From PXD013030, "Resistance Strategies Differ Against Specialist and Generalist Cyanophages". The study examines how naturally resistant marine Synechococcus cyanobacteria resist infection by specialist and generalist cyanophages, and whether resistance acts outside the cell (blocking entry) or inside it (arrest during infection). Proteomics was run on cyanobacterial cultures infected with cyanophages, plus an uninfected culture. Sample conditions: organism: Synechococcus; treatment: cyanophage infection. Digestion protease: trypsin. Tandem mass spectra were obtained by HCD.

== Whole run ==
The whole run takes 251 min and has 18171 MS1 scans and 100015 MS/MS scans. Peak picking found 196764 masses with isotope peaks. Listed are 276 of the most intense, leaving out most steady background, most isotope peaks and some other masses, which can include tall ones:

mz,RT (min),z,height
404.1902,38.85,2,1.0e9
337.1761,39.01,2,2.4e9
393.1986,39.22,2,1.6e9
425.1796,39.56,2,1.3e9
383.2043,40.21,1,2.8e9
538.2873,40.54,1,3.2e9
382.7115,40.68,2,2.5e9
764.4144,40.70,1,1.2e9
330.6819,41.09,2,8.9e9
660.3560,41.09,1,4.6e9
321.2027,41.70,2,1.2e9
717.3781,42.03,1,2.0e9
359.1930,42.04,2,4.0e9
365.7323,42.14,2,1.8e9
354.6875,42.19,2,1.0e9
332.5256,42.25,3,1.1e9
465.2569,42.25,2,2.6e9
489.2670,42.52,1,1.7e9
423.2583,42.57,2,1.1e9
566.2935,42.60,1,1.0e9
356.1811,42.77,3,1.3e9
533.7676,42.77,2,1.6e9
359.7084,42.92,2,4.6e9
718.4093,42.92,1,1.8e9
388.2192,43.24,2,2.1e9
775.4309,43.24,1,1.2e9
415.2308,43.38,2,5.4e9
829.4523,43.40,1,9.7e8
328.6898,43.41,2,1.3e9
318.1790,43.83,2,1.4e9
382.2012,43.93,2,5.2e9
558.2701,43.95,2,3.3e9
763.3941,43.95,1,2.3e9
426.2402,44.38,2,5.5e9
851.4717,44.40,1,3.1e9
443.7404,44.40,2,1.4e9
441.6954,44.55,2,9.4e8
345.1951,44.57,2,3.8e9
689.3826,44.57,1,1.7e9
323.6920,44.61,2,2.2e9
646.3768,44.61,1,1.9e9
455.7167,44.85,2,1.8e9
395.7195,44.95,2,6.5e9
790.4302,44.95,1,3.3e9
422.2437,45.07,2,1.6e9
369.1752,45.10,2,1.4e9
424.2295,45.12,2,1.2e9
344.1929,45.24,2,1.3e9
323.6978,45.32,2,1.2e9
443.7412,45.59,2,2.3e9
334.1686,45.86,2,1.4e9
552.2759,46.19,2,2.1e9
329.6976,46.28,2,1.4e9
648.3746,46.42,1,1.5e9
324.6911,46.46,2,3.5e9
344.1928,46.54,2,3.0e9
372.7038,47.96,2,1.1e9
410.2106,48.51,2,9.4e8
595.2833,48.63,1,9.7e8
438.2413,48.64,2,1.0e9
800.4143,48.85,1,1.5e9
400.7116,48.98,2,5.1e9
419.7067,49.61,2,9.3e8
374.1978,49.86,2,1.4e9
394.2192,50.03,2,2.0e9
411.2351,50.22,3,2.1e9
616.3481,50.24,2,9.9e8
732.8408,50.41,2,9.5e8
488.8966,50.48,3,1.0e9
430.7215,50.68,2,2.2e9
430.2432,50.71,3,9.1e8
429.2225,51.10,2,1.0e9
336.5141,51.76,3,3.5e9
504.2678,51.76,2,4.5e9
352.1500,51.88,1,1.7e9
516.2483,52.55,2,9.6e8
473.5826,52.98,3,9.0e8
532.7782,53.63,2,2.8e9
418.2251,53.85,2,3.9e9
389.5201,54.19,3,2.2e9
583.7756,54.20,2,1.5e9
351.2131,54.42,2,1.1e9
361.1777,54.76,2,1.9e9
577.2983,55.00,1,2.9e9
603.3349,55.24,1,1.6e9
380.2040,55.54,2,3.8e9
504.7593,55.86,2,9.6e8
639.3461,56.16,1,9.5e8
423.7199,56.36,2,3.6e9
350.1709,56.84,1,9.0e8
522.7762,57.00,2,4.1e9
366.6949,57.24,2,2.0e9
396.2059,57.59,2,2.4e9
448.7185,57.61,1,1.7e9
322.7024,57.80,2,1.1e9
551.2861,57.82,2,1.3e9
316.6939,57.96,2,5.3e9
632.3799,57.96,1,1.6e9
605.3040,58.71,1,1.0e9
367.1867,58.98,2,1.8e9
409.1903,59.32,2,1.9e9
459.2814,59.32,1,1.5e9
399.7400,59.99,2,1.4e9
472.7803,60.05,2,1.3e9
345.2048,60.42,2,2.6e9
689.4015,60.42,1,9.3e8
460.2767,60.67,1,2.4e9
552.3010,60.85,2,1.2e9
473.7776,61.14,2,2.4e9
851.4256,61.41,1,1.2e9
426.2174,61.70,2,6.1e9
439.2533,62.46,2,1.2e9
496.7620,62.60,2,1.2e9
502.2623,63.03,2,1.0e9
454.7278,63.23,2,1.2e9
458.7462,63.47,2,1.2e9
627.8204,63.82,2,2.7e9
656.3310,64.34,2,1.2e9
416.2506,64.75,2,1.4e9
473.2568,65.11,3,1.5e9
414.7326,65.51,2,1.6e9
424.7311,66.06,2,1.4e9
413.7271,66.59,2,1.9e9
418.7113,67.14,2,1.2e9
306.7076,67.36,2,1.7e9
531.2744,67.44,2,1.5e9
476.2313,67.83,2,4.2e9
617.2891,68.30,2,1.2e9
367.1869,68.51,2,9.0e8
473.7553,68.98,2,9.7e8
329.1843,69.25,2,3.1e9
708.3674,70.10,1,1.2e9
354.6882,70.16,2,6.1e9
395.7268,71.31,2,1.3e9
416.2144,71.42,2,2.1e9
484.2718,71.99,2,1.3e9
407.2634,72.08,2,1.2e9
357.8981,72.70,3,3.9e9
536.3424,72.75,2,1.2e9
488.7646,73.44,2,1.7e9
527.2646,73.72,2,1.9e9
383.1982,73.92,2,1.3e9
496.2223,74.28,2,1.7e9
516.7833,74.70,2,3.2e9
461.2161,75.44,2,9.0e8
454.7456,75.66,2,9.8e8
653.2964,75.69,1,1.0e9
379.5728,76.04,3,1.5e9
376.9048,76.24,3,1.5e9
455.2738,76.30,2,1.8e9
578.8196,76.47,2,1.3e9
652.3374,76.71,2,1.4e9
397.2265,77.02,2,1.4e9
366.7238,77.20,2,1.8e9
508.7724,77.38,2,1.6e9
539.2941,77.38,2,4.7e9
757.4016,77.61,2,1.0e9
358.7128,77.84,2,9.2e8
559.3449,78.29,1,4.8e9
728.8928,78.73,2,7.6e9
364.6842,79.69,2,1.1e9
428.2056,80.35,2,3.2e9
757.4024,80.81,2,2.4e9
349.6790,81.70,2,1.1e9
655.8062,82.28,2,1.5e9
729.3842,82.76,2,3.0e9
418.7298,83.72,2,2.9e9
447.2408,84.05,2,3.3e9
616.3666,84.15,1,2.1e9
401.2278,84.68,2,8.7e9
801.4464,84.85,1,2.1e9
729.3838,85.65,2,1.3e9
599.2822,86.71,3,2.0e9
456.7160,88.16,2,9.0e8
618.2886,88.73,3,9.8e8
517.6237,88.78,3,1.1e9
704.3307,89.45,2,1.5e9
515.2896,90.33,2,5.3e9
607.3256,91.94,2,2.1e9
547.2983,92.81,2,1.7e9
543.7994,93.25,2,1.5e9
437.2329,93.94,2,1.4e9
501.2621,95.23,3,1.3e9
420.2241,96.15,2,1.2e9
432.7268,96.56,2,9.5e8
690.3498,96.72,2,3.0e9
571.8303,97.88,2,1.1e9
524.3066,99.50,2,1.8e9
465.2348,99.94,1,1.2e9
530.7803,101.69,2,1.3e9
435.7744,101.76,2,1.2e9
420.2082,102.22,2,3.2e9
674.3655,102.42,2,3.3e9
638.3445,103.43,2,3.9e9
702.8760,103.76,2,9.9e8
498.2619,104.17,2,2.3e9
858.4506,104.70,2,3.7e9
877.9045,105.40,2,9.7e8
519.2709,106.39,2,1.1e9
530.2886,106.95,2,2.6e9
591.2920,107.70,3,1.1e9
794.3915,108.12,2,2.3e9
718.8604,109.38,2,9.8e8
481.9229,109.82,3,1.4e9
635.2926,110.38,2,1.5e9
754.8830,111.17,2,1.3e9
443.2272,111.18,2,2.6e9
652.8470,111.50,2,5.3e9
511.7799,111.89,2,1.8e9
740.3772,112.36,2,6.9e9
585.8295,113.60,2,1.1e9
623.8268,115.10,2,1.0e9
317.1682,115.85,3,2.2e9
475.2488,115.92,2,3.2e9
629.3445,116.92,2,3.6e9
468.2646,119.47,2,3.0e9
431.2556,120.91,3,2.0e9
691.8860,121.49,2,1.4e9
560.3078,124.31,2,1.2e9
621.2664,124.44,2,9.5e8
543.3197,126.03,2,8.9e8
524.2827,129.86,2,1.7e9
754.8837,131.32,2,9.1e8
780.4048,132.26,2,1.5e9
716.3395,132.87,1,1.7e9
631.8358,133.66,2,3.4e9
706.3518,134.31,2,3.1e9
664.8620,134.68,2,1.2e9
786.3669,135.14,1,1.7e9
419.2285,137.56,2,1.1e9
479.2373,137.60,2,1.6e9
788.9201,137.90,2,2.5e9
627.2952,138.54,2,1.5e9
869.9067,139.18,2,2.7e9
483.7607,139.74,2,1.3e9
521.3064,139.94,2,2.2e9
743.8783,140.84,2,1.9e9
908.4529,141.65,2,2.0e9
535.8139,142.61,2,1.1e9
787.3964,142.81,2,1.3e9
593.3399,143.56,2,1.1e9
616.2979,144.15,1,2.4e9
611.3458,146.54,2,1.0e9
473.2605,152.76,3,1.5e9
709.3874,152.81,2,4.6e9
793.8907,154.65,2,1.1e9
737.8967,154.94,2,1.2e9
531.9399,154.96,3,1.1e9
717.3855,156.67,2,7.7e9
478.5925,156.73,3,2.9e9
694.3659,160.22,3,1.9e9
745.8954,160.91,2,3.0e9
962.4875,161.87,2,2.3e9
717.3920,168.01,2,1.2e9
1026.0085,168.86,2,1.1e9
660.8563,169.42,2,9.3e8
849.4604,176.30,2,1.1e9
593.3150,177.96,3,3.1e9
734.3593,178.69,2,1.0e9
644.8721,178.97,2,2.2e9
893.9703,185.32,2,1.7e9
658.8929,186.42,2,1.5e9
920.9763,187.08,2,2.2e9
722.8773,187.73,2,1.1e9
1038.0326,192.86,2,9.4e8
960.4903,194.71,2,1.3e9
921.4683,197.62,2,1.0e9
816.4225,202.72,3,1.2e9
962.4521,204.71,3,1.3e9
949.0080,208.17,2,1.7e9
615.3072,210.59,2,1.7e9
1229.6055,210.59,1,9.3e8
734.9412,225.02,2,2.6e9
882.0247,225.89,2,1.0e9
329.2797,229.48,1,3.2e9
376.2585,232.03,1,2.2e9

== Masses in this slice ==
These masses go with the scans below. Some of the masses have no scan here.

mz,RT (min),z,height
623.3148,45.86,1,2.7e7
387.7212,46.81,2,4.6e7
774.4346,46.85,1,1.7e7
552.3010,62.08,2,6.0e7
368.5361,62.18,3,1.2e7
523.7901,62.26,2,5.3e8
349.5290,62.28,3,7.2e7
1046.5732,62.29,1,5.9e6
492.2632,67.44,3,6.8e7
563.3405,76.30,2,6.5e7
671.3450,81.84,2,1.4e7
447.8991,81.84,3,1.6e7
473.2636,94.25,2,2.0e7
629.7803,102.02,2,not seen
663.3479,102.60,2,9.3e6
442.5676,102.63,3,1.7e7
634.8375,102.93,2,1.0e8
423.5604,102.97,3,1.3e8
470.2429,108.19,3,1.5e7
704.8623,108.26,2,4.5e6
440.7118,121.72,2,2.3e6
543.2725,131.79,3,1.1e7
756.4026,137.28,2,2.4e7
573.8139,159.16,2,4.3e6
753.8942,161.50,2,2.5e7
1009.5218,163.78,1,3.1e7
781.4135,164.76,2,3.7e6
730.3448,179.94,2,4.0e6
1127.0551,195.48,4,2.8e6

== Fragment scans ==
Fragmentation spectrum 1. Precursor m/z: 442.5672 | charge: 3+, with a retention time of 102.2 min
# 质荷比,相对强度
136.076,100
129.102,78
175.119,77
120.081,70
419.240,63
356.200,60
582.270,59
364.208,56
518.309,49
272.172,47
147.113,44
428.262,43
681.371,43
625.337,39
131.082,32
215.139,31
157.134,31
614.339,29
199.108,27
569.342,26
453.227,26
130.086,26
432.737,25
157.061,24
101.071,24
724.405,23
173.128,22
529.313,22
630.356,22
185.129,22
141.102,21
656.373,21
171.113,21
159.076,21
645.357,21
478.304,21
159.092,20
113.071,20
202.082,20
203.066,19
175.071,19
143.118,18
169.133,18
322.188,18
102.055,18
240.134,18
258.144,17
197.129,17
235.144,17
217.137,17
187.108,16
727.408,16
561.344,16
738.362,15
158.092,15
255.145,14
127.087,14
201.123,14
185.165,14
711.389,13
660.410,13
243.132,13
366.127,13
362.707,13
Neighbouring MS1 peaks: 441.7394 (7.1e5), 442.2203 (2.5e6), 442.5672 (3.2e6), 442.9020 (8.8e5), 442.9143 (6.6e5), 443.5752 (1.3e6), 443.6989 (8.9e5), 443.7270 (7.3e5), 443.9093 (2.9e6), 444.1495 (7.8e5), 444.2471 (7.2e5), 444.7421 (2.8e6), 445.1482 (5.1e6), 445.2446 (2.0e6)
Peptide call: unidentified

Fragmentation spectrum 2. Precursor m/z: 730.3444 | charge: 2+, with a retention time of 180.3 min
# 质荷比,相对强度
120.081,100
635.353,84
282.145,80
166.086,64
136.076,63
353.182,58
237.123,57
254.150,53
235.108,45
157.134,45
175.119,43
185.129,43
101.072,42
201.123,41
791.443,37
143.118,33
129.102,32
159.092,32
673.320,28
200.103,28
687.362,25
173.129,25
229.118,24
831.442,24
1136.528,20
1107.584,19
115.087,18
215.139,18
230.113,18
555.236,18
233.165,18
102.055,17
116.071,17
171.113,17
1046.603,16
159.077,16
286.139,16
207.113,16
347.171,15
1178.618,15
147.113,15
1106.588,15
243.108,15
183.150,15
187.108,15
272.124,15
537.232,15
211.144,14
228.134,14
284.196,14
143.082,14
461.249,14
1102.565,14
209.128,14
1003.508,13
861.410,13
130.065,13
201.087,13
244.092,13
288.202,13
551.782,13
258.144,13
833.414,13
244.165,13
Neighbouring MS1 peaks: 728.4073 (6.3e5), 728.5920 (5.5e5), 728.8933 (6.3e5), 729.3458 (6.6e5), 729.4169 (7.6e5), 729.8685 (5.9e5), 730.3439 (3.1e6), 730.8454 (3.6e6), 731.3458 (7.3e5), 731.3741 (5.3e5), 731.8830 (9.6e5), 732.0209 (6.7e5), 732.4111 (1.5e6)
Peptide call: no reliable match

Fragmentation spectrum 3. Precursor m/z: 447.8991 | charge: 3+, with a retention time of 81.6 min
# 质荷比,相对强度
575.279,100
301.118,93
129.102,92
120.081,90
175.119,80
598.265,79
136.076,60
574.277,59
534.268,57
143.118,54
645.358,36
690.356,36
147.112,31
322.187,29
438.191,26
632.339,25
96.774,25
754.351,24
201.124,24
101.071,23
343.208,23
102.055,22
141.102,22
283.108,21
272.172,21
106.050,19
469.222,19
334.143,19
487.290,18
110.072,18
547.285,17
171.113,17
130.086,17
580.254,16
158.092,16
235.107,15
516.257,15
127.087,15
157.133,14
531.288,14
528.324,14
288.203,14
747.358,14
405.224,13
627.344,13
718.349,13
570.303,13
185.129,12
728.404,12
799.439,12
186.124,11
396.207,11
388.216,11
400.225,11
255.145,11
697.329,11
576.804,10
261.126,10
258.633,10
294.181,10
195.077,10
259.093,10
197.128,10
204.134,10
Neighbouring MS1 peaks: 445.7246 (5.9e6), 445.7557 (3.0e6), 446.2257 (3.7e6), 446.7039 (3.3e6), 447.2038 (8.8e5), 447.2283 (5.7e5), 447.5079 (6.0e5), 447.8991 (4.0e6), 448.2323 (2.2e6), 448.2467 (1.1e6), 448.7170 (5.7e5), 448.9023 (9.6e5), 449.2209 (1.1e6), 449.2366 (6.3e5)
Peptide call: [Carbamidomethyl]-KTTVTGVEM[Oxidation]FR
Match confidence: 55%
Also possible: K[Carbamidomethyl]TTVTGVEM[Oxidation]FR, probability 20%
Fragment ions (top candidate): y1 (175.119), y2 (322.187), y3 (469.222), y4 (598.265), y5 (697.329), y6 (754.351), b1 (186.124), b3 (388.216), b4 (487.290), b6 (645.358), y1-NH3 (158.092), y3-CH4SO (405.224), y4-CH4SO (534.268), y4-H2O (580.254), y6-CH4SO (690.356), b6-H2O (627.344), b10-H2O^2+ (575.279), E immonium (102.055), F immonium (120.081)

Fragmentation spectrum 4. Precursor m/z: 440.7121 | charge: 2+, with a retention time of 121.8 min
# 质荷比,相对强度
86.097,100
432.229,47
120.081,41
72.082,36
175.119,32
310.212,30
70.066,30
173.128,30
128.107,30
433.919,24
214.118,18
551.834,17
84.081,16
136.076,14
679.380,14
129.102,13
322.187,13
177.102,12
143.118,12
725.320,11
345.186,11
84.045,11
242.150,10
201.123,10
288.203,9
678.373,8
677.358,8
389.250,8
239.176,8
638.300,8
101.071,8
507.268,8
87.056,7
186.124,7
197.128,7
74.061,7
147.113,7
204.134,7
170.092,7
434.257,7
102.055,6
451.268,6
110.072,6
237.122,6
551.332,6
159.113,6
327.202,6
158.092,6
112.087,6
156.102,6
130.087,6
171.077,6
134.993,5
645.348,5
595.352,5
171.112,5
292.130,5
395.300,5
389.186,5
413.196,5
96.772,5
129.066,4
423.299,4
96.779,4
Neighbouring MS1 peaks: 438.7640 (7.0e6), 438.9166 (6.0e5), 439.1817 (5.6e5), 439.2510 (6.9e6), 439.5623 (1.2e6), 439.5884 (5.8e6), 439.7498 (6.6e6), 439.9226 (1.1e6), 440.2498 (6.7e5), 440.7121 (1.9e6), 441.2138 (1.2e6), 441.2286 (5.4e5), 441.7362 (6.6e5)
Peptide call: [Acetyl]-ISSNDFR
Match confidence: 95%
Fragment ions: y1 (175.119), y2 (322.187), y6 (725.320), b1 (156.102), y1-NH3 (158.092), a1 (128.107), L/I immonium (86.097), N immonium (87.056), R-NH3 immonium (112.087), F immonium (120.081)

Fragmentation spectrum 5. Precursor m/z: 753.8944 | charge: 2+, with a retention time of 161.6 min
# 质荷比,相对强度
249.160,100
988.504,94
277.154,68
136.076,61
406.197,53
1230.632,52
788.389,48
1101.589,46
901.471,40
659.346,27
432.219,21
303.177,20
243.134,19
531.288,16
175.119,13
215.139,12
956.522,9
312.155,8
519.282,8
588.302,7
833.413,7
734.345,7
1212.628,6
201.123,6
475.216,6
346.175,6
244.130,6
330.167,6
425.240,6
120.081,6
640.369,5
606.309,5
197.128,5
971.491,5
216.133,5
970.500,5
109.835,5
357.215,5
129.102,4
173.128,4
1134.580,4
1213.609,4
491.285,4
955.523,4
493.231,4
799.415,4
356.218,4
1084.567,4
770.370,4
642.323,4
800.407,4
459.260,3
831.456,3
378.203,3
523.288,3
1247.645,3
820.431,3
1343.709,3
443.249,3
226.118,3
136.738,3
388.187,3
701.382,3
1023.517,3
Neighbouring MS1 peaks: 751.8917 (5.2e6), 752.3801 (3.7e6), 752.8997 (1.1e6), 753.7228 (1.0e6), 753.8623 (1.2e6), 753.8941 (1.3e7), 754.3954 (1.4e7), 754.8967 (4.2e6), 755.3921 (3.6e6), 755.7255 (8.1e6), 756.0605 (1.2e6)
Peptide call: YLELSLEQVEQR
Match confidence: 99%
Fragment ions: y1 (175.119), y2 (303.177), y3 (432.219), y4 (531.288), y5 (659.346), y6 (788.389), y7 (901.471), y8 (988.504), y9 (1101.589), y10 (1230.632), y11 (1343.709), b2 (277.154), b3 (406.197), b4 (519.282), b5 (606.309), y5-NH3 (642.323), y8-H2O (970.500), y9-NH3 (1084.567), y10-H2O (1212.628), y10-NH3 (1213.609), b3-H2O (388.187), b5-H2O (588.302), b6-H2O (701.382), a2 (249.160), a3 (378.203), a4 (491.285), int. LS-CO (173.128), int. LS (201.123), int. LE-CO (215.139), int. LE (243.134), int. ELS-H2O (312.155), int. ELS (330.167), int. LEL (356.218), int. LELS (443.249), Y immonium (136.076)

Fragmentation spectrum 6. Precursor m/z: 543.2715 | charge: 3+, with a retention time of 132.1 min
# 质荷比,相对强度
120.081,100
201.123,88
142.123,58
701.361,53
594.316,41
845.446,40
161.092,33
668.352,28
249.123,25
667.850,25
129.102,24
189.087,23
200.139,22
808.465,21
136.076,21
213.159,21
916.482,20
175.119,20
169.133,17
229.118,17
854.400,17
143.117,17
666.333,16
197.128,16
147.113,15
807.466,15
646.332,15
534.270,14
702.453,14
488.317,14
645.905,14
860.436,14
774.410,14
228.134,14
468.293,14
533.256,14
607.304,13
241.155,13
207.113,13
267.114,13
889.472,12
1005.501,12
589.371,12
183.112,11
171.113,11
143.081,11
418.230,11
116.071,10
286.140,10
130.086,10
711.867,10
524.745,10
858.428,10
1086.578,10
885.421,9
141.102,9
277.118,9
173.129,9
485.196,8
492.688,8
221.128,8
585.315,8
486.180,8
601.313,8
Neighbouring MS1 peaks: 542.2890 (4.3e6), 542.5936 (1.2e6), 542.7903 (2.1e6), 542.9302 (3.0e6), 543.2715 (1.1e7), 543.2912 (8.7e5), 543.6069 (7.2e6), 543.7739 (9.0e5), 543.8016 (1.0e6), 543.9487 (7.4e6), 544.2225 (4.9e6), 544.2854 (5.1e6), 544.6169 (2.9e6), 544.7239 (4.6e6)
Peptide call: unidentified

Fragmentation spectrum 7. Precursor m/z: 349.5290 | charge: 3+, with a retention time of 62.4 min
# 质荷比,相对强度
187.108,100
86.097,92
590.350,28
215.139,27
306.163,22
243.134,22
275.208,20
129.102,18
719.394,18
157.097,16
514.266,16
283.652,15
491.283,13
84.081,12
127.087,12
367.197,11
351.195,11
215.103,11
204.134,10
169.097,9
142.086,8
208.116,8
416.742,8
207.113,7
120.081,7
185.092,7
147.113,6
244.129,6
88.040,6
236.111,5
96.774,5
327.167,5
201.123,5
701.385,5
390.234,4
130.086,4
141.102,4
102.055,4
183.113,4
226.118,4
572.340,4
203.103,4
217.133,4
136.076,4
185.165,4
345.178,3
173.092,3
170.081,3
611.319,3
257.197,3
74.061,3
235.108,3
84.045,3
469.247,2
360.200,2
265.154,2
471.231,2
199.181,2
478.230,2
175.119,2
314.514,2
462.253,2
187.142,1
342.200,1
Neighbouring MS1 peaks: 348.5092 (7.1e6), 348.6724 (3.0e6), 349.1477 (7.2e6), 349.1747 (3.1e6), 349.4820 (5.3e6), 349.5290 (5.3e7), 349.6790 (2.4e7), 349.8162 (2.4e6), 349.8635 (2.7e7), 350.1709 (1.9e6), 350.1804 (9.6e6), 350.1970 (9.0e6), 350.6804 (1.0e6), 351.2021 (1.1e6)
Peptide call: DVIEVTDKK
Match confidence: 99%
Fragment ions: y1 (147.113), y1^2+ (74.061), y2 (275.208), y3 (390.234), y4 (491.283), y5 (590.350), y6 (719.394), y6^2+ (360.200), y7^2+ (416.742), b2 (215.103), y1-H2O (129.102), y1-NH3 (130.086), y2-H2O (257.197), y5-H2O (572.340), y6-H2O (701.385), y6-H2O^2+ (351.195), a1 (88.040), a2 (187.108), int. VT-H2O (183.113), int. VT (201.123), int. IE-CO (215.139), int. IE (243.134), int. DK (244.129), int. TDK-H2O (327.167), int. VIE (342.200), int. TDK (345.178), E-H2O immonium (84.045), K-NH3 immonium (84.081), L/I immonium (86.097), E immonium (102.055)

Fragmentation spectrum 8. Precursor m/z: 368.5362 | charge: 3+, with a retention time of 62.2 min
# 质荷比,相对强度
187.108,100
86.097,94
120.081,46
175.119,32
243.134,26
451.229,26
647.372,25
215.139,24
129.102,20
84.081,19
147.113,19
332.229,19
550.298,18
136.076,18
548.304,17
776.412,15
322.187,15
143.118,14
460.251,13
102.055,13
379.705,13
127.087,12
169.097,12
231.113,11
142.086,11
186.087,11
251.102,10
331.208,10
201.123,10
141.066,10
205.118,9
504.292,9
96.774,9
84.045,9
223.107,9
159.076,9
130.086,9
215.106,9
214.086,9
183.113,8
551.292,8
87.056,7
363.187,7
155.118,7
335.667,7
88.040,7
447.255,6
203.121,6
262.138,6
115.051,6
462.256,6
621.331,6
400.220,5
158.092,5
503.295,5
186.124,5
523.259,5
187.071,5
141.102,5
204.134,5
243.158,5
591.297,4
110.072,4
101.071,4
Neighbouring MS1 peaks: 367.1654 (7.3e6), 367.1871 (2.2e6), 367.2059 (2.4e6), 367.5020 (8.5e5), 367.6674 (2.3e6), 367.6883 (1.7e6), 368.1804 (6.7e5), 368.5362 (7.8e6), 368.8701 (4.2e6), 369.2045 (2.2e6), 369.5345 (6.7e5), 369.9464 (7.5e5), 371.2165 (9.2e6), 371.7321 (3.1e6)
Peptide call: GKDVIEVTDK
Match confidence: 65%
Also possible: DVIEVTDK[Carbamidomethyl]K, probability 25%
Fragment ions (top candidate): y1 (147.113), y2 (262.138), y3 (363.187), y4 (462.256), y5 (591.297), b2 (186.124), b4 (400.220), y1-H2O (129.102), y1-NH3 (130.086), y8-NH3^2+ (451.229), b2-NH3 (169.097), E-H2O immonium (84.045), K-NH3 immonium (84.081), L/I immonium (86.097), D immonium (88.040), E immonium (102.055)

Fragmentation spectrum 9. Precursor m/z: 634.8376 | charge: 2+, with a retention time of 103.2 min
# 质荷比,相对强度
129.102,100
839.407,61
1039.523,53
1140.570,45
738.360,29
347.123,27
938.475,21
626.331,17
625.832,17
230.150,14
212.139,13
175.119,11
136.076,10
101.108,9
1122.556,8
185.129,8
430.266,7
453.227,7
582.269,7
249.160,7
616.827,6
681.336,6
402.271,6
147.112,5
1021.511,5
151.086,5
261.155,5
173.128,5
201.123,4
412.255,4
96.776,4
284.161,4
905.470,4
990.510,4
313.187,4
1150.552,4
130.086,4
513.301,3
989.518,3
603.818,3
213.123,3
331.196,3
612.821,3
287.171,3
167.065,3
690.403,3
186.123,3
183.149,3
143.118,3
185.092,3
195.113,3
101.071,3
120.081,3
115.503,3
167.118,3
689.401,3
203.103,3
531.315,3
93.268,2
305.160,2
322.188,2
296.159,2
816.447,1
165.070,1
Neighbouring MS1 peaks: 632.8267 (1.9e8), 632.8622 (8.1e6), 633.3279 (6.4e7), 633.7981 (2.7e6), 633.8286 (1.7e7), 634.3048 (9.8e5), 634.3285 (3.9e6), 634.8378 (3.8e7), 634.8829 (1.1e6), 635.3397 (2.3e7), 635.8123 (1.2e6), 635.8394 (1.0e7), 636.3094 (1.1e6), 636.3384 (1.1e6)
Peptide call: KTTVTGVEMFR
Match confidence: 99%
Fragment ions: y1 (175.119), y2 (322.188), y3 (453.227), y4 (582.269), y5 (681.336), y6 (738.360), y7 (839.407), y8 (938.475), y9 (1039.523), y10 (1140.570), b2 (230.150), b3 (331.196), b4 (430.266), b5 (531.315), b8 (816.447), y2-NH3 (305.160), y9-H2O (1021.511), y10-H2O (1122.556), b2-H2O (212.139), b2-NH3 (213.123), b3-H2O (313.187), b4-H2O (412.255), b5-H2O (513.301), a1 (101.108), a4 (402.271), precursor-H2O^2+ (625.832), int. TV-CO (173.128), int. TT-H2O (185.092), int. TV (201.123), int. TT (203.103), F immonium (120.081), precursor-H2O^2+ isotope (626.331)

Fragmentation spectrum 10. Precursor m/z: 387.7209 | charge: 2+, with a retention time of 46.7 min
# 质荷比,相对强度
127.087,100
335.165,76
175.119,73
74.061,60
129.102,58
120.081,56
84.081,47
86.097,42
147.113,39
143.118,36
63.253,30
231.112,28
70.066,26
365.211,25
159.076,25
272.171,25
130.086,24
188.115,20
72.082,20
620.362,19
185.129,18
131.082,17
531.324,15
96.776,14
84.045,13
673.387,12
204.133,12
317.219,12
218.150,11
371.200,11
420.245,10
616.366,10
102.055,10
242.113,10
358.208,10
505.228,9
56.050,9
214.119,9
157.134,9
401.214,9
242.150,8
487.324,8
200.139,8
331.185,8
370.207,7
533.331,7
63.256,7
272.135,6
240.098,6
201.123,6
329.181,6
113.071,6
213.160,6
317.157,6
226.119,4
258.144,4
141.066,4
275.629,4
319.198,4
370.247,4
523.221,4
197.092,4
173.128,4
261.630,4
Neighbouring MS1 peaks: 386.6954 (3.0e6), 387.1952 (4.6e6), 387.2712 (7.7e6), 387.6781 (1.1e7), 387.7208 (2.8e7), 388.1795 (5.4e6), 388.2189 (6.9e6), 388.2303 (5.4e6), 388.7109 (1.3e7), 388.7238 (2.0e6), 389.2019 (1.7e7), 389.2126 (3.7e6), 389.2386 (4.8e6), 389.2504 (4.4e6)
Peptide call: TGEAVAVK
Match confidence: 90%
Also possible: TGEAVVAK, probability 5%
Fragment ions (top candidate): y1 (147.113), y3 (317.219), y5 (487.324), y6 (616.366), y7 (673.387), b2 (159.076), y1-H2O (129.102), y1-NH3 (130.086), b2-H2O (141.066), a1 (74.061), a2 (131.082), V immonium (72.082), E-H2O immonium (84.045), K-NH3 immonium (84.081), E immonium (102.055)

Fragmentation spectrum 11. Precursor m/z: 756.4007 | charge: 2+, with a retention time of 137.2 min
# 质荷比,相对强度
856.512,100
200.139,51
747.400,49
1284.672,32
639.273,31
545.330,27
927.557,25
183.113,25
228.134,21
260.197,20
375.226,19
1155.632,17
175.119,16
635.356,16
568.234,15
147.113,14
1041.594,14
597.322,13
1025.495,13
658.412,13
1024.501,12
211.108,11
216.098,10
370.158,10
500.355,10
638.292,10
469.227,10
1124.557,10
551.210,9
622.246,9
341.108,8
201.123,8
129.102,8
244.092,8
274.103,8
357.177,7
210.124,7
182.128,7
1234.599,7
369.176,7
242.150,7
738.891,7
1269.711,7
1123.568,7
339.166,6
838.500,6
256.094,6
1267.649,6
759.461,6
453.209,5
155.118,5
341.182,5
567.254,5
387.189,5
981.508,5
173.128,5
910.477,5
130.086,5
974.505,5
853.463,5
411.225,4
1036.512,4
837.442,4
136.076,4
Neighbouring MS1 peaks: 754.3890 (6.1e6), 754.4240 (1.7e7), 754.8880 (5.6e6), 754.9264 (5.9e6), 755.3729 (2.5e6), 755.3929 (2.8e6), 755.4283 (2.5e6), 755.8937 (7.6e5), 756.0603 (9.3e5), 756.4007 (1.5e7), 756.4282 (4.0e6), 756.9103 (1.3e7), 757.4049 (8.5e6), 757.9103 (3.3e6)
Peptide call: QVENNAPTLGIDLK
Match confidence: 90%
Fragment ions: y1 (147.113), y2 (260.197), y3 (375.226), y5 (545.330), y6 (658.412), y7 (759.461), y8 (856.512), y9 (927.557), y10 (1041.594), y11 (1155.632), y12 (1284.672), b2 (228.134), b3 (357.177), b10 (1024.501), y1-H2O (129.102), y1-NH3 (130.086), y8-H2O (838.500), y12-NH3 (1267.649), b2-H2O (210.124), b2-NH3 (211.108), b3-H2O (339.166), b4-H2O (453.209), b5-H2O (567.254), b5-NH3 (568.234), b6-H2O (638.292), b6-NH3 (639.273), b12-H2O (1234.599), a2 (200.139), precursor-H2O^2+ (747.400), int. EN-CO (216.098), int. EN (244.092), int. PTLGID (597.322), b10 isotope (1025.495)

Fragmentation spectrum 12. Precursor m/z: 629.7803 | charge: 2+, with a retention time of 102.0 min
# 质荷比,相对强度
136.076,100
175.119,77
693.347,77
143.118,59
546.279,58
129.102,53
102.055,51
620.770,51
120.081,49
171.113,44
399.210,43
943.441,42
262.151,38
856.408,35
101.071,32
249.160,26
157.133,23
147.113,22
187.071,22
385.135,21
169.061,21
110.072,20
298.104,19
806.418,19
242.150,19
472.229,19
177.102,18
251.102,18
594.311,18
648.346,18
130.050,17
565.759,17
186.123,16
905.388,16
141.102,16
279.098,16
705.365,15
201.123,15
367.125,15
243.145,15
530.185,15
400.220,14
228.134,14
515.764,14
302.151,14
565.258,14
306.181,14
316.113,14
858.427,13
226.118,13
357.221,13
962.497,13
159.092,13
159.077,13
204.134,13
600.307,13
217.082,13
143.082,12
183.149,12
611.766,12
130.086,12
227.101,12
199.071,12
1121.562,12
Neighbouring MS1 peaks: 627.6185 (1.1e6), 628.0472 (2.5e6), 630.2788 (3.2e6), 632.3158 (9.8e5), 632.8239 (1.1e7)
Peptide call: EGESYFFHSR
Match confidence: 99%
Fragment ions: y1 (175.119), y2 (262.151), y3 (399.210), y4 (546.279), y5 (693.347), y6 (856.408), y7 (943.441), y7^2+ (472.229), y9^2+ (565.258), b2 (187.071), b3 (316.113), b2-H2O (169.061), b3-H2O (298.104), b4-H2O (385.135), a1 (102.055), a2 (159.077), precursor-H2O^2+ (620.770), int. ES-H2O (199.071), int. ES (217.082), int. SY (251.102), H immonium (110.072), F immonium (120.081), Y immonium (136.076), y9^2+ isotope (565.759)

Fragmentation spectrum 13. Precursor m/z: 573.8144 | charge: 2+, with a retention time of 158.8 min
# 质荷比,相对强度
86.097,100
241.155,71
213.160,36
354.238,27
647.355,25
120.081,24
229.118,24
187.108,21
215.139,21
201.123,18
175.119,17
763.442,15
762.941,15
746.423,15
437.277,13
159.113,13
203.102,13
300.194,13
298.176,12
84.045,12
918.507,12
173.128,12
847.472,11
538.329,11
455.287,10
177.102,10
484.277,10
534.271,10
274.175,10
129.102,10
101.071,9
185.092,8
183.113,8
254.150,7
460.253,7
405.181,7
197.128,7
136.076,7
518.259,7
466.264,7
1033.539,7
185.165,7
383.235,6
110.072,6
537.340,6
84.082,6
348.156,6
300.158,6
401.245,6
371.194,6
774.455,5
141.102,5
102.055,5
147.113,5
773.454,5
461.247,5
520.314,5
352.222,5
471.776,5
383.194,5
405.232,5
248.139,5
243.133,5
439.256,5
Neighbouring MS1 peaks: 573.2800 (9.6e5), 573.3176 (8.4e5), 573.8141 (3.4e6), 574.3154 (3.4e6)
Peptide call: LDATVLEVMR
Match confidence: 99%
Fragment ions: y1 (175.119), y3 (405.232), y4 (534.271), y5 (647.355), y6 (746.423), y7 (847.472), y8 (918.507), y9 (1033.539), b2 (229.118), b3 (300.158), b4-H2O (383.194), a2 (201.123), E-H2O immonium (84.045), L/I immonium (86.097), E immonium (102.055)

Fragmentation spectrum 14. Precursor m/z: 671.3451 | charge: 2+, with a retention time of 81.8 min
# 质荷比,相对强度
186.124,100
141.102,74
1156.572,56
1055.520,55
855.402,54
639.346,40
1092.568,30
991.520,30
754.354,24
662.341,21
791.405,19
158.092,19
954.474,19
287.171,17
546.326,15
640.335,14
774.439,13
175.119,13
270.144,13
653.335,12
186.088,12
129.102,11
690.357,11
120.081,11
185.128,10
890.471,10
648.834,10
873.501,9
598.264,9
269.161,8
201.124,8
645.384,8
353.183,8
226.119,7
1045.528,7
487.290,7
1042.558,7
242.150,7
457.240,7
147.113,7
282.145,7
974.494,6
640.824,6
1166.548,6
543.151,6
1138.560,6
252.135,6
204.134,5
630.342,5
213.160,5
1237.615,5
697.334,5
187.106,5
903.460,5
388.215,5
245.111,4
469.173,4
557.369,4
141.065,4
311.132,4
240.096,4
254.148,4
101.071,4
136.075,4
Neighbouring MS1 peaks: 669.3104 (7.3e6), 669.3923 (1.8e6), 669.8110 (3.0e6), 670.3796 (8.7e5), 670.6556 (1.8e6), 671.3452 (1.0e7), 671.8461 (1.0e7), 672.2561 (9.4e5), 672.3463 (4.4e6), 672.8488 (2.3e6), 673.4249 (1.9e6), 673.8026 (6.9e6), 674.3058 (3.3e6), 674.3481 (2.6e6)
Peptide call: [Carbamidomethyl]-KTTVTGVEM[Oxidation]FR
Match confidence: 85%
Also possible: K[Carbamidomethyl]TTVTGVEM[Oxidation]FR, probability 5%
Fragment ions (top candidate): y1 (175.119), y4 (598.264), y5 (697.334), y6 (754.354), y7 (855.402), y8 (954.474), y9 (1055.520), y10 (1156.572), b1 (186.124), b2 (287.171), b3 (388.215), b4 (487.290), y1-NH3 (158.092), y6-CH4SO (690.357), y7-CH4SO (791.405), y8-CH4SO (890.471), y9-CH4SO (991.520), y10-CH4SO (1092.568), y10-H2O (1138.560), b2-H2O (269.161), b2-NH3 (270.144), precursor-CH4SO^2+ (639.346), precursor-H2O^2+ (662.341), int. TV (201.124), F immonium (120.081)

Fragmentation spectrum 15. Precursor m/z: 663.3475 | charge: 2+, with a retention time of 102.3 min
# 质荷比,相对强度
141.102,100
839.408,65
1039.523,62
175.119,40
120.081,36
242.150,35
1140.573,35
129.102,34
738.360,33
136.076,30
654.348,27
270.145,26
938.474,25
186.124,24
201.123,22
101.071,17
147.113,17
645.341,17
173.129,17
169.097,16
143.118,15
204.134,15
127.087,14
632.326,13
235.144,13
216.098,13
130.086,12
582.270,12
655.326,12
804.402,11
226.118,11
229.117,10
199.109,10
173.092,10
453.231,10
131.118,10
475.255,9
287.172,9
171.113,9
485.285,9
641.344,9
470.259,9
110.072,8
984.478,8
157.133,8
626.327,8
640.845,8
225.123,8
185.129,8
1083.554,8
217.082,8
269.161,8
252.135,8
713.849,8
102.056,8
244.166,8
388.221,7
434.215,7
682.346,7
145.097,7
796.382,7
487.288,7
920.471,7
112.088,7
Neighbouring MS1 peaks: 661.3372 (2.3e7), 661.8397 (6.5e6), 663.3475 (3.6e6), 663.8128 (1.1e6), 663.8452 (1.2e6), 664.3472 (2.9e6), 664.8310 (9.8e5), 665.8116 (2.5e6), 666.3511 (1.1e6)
Against scan 9, the neutral mass is about 57.02 Da heavier. Shared peaks include that scan's y1, y3, y4, y6, y7, y8, y9 and y10. Moved by the same mass: that scan's b2 to 287.172, b3 to 388.221, b4 to 487.288.
Peptide call: [Carbamidomethyl]-KTTVTGVEMFR
Match confidence: 85%
Also possible: K[Carbamidomethyl]TTVTGVEMFR, probability 5%
Fragment ions (top candidate): y1 (175.119), y3 (453.231), y4 (582.270), y6 (738.360), y7 (839.408), y8 (938.474), y9 (1039.523), y10 (1140.573), b1 (186.124), b2 (287.172), b3 (388.221), b4 (487.288), y8-H2O (920.471), b2-H2O (269.161), b2-NH3 (270.145), b4-NH3 (470.259), precursor-H2O^2+ (654.348), int. TV-CO (173.129), int. TV (201.123), int. VE (229.117), E immonium (102.056), R-NH3 immonium (112.088), F immonium (120.081)

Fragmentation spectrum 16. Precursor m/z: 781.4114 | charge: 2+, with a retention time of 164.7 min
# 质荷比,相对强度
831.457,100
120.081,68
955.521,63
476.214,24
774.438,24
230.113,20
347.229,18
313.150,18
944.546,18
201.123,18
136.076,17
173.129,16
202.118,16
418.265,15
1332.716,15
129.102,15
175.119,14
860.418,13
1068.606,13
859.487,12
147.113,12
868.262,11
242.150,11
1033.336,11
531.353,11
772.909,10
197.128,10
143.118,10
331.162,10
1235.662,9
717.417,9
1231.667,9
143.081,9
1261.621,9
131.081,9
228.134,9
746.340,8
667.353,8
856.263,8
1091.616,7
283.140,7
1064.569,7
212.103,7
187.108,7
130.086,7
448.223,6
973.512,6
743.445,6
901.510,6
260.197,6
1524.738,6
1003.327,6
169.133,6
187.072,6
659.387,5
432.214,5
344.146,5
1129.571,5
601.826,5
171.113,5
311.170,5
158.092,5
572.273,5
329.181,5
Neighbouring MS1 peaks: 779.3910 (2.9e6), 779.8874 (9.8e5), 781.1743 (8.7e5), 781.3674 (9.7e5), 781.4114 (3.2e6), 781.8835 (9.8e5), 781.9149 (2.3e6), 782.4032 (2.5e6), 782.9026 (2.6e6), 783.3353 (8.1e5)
Peptide call: [Carbamidomethyl]-TATYLPDLVEVQR
Match confidence: 60%
Fragment ions: y1 (175.119), y6 (743.445), y8 (955.521), y9 (1068.606), y10 (1231.667), y11 (1332.716), b2 (230.113), b3 (331.162), y1-NH3 (158.092), b2-H2O (212.103), b3-H2O (313.150), b4-H2O (476.214), a1 (131.081), a2 (202.118), Y immonium (136.076)

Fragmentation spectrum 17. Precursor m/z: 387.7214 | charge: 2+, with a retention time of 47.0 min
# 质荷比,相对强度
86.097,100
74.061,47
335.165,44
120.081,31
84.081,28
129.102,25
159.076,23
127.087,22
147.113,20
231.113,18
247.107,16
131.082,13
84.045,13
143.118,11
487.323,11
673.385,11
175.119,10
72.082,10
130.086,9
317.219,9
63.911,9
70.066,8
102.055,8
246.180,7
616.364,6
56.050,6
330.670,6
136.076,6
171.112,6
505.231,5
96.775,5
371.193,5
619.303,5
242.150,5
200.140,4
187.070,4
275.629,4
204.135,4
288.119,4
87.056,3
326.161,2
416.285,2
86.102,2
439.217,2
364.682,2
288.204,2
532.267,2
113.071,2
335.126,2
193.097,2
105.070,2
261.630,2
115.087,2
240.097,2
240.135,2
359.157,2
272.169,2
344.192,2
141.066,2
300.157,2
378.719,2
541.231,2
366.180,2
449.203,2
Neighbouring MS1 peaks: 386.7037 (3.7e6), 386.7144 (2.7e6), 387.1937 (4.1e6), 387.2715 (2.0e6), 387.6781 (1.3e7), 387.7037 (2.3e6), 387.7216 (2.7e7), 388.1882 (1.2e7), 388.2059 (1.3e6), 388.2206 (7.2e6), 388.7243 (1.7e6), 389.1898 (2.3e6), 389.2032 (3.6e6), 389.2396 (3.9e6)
Same precursor as scan 10 and at about the same time. The peaks in common include scan 10's b2, y1, y3, y5, y6 and y7.
Peptide call: TGEAVAVK
Match confidence: 99%
Fragment ions: y1 (147.113), y2 (246.180), y3 (317.219), y4 (416.285), y5 (487.323), y6 (616.364), y7 (673.385), b2 (159.076), b3 (288.119), b4 (359.157), y1-H2O (129.102), y1-NH3 (130.086), b2-H2O (141.066), a1 (74.061), a2 (131.082), precursor-H2O^2+ (378.719), int. AVA (242.150), int. EAV (300.157), int. EAVA (371.193), V immonium (72.082), E-H2O immonium (84.045), K-NH3 immonium (84.081), E immonium (102.055)

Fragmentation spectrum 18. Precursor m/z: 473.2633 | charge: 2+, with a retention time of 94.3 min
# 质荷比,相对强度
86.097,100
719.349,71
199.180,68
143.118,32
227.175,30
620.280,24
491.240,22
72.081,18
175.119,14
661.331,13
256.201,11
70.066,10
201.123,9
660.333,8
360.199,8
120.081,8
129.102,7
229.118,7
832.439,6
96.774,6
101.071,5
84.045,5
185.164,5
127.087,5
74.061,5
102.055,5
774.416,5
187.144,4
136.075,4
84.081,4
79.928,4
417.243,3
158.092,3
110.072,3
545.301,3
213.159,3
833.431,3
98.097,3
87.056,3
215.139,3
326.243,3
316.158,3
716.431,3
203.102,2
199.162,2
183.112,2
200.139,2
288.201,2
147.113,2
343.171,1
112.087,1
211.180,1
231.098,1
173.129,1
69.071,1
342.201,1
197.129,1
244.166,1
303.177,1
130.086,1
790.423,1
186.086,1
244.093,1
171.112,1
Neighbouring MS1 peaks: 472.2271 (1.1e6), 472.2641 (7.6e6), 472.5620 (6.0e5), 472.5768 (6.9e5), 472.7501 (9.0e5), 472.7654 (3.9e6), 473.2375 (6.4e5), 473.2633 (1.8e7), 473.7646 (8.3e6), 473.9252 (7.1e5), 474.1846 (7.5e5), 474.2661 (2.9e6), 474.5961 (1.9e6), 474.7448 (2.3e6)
Peptide call: IIVEMGGAR
Match confidence: 99%
Fragment ions: y1 (175.119), y3 (303.177), y4 (360.199), y5 (491.240), y6 (620.280), y7 (719.349), y8 (832.439), b2 (227.175), b3 (326.243), y1-NH3 (158.092), y4-NH3 (343.171), a2 (199.180), int. IV-CO (185.164), int. GGA (186.086), int. VE-CO (201.123), int. IV (213.159), int. VE (229.118), int. IVE (342.201), V immonium (72.081), E-H2O immonium (84.045), L/I immonium (86.097), E immonium (102.055), R-NH3 immonium (112.087)

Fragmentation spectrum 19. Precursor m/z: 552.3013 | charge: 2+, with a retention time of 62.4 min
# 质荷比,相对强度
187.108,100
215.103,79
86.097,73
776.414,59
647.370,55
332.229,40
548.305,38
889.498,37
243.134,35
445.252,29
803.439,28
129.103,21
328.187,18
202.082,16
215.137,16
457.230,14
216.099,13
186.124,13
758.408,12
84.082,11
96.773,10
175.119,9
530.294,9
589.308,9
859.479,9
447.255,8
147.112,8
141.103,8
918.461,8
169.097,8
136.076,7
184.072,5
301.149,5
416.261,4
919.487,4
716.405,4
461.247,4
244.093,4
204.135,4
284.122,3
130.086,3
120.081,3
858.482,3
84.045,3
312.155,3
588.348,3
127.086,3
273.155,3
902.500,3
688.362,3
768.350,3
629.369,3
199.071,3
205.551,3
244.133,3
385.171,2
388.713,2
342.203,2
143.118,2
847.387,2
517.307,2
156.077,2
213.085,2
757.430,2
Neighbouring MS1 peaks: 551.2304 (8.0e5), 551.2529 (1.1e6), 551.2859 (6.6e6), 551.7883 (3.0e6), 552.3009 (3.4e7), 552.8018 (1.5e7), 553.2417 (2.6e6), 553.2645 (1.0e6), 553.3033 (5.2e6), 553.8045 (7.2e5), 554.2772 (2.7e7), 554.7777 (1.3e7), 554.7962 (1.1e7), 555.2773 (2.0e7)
Relative to scan 7, this peptide measures about 57.02 Da heavier. Recurring here: that scan's b2 and y1. Shifted by that mass: scan 7's y2 to 332.229, y3 to 447.255, y4 to 548.305, y5 to 647.370, y6 to 776.414.
Peptide call: DVIEVTDK[Carbamidomethyl]K
Match confidence: 75%
Fragment ions: y1 (147.112), y2 (332.229), y3 (447.255), y4 (548.305), y5 (647.370), y6 (776.414), y6^2+ (388.713), y7 (889.498), y7^2+ (445.252), b2 (215.103), b3 (328.187), b4 (457.230), y1-H2O (129.103), y1-NH3 (130.086), y4-H2O (530.294), y6-H2O (758.408), a2 (187.108), int. IE-CO (215.137), int. IE (243.134), int. DK[Carbamidomethyl]-CO (273.155), int. DK[Carbamidomethyl] (301.149), int. VIE (342.203), E-H2O immonium (84.045), K-NH3 immonium (84.082), L/I immonium (86.097)

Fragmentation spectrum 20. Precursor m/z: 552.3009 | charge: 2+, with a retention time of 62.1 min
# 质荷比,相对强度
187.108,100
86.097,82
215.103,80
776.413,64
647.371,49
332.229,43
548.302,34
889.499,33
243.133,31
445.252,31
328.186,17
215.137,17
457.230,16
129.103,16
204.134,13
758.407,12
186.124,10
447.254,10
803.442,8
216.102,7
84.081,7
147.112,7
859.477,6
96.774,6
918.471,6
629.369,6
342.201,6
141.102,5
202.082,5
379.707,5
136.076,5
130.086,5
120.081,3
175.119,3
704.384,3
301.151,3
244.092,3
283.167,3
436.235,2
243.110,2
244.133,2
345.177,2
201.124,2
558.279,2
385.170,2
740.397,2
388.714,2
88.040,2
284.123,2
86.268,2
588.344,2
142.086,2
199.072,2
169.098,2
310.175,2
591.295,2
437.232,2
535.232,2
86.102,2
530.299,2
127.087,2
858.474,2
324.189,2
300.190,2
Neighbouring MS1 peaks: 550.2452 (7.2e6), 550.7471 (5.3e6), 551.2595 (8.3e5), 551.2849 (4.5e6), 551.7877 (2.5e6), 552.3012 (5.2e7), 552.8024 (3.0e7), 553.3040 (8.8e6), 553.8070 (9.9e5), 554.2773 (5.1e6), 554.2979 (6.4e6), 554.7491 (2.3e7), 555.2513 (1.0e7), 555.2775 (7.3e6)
Relative to scan 7, this peptide measures about 57.02 Da heavier. The peaks in common include that scan's b2 and y1. Moved by the same mass: that scan's y2 to 332.229, y3 to 447.254, y4 to 548.302, y5 to 647.371, y6 to 776.413.
Peptide call: DVIEVTDK[Carbamidomethyl]K
Match confidence: 70%
Also possible: DVIEVTDKK[Carbamidomethyl], probability 5%
Fragment ions (top candidate): y1 (147.112), y2 (332.229), y3 (447.254), y4 (548.302), y5 (647.371), y5^2+ (324.189), y6 (776.413), y6^2+ (388.714), y7 (889.499), y7^2+ (445.252), b2 (215.103), b3 (328.186), b4 (457.230), y1-H2O (129.103), y1-NH3 (130.086), y6-H2O (758.407), y6-H2O^2+ (379.707), b3-H2O (310.175), a1 (88.040), a2 (187.108), a3 (300.190), int. VT (201.124), int. IE-CO (215.137), int. IE (243.133), int. DK[Carbamidomethyl] (301.151), int. VIE (342.201), K-NH3 immonium (84.081), L/I immonium (86.097)

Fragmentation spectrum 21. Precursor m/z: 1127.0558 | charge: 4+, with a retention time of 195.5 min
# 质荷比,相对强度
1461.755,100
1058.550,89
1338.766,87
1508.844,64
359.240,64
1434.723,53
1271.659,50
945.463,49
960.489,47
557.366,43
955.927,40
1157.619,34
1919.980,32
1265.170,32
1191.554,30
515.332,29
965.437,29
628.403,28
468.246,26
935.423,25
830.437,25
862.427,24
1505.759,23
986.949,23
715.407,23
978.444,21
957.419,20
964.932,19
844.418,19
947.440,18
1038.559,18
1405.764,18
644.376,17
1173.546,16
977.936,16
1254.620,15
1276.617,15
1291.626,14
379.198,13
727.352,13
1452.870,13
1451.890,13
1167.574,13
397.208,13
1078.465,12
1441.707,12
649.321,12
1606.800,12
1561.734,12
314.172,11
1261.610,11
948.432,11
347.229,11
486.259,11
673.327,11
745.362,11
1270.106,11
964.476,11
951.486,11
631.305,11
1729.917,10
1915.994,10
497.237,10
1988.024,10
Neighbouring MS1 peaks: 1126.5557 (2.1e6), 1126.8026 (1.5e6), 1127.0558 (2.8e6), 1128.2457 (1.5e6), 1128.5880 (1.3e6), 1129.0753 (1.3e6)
Peptide call: none found

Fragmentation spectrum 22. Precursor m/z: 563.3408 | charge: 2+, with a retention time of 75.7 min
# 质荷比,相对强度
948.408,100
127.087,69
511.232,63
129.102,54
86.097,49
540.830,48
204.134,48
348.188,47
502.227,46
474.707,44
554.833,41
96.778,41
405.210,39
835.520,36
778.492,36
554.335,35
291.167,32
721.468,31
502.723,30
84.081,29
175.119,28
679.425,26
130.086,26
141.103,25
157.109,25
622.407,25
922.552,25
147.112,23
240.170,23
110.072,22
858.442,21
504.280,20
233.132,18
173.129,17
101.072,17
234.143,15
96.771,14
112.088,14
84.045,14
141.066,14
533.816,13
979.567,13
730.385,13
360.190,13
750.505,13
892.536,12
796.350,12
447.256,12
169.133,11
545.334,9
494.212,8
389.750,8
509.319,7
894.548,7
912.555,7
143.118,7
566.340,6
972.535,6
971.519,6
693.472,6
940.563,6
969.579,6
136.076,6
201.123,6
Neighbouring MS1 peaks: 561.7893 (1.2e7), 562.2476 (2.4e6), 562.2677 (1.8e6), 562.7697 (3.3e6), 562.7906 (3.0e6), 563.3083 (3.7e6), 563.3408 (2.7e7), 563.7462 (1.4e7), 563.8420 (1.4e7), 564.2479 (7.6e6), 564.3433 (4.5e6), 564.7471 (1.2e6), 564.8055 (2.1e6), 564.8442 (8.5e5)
Peptide call: [Carbamidomethyl]-RPLAAIVGGSK
Match confidence: 25%
Fragment ions: y1 (147.112), y2 (234.143), y3 (291.167), y4 (348.188), y5 (447.256), y10 (912.555), b5 (566.340), b6 (679.425), b7 (778.492), b7^2+ (389.750), b8 (835.520), b9 (892.536), b10 (979.567), y1-H2O (129.102), y1-NH3 (130.086), y10-H2O (894.548), precursor-H2O^2+ (554.335), K-NH3 immonium (84.081), L/I immonium (86.097), R-NH3 immonium (112.088), precursor-H2O^2+ isotope (554.833)

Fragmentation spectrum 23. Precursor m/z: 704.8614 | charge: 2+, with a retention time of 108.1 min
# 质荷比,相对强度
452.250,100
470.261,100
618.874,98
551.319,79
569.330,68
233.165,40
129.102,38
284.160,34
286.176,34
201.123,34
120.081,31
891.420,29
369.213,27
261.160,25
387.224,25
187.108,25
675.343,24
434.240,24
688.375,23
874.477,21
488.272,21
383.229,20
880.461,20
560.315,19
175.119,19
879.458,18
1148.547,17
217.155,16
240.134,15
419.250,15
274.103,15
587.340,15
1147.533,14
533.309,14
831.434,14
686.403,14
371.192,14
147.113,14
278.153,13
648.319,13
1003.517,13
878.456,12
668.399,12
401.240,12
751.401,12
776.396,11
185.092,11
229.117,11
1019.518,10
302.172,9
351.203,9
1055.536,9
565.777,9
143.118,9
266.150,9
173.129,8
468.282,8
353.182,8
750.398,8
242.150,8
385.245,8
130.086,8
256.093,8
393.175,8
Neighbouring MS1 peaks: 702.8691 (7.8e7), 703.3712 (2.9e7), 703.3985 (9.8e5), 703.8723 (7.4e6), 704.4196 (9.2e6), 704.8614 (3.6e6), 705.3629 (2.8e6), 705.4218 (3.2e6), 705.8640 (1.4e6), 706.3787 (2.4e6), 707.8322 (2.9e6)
Peptide call: LFEKN[Deamidated]GVNVEMK
Match confidence: 95%
Fragment ions: y1 (147.113), y2 (278.153), y7 (776.396), y8 (891.420), y9 (1019.518), y11^2+ (648.319), b2 (261.160), y1-H2O (129.102), y1-NH3 (130.086), y10-H2O^2+ (565.777), a2 (233.165), F immonium (120.081)

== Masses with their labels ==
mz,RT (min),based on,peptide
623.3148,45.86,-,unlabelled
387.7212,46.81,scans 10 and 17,TGEAVAVK
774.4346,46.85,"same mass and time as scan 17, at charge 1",TGEAVAVK
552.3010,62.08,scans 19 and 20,DVIEVTDK[Carbamidomethyl]K (uncertain)
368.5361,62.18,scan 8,GKDVIEVTDK (uncertain)
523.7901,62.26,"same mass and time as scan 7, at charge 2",DVIEVTDKK
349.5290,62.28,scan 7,DVIEVTDKK
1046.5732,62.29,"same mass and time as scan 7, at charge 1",DVIEVTDKK
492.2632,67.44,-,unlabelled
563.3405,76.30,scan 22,[Carbamidomethyl]-RPLAAIVGGSK (only a guess)
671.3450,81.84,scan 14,[Carbamidomethyl]-KTTVTGVEM[Oxidation]FR (site uncertain)
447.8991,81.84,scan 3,[Carbamidomethyl]-KTTVTGVEM[Oxidation]FR (uncertain)
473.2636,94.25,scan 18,IIVEMGGAR
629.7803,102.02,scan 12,EGESYFFHSR
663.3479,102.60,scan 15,[Carbamidomethyl]-KTTVTGVEMFR (site uncertain)
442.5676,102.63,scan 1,unlabelled
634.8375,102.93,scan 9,KTTVTGVEMFR
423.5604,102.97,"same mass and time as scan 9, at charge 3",KTTVTGVEMFR
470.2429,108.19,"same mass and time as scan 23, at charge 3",LFEKN[Deamidated]GVNVEMK
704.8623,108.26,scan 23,LFEKN[Deamidated]GVNVEMK
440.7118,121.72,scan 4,[Acetyl]-ISSNDFR
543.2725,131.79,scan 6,unlabelled
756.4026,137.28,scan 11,QVENNAPTLGIDLK
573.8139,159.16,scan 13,LDATVLEVMR
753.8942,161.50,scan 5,YLELSLEQVEQR
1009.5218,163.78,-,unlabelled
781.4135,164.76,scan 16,[Carbamidomethyl]-TATYLPDLVEVQR (uncertain)
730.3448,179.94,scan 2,unlabelled
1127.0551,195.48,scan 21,unlabelled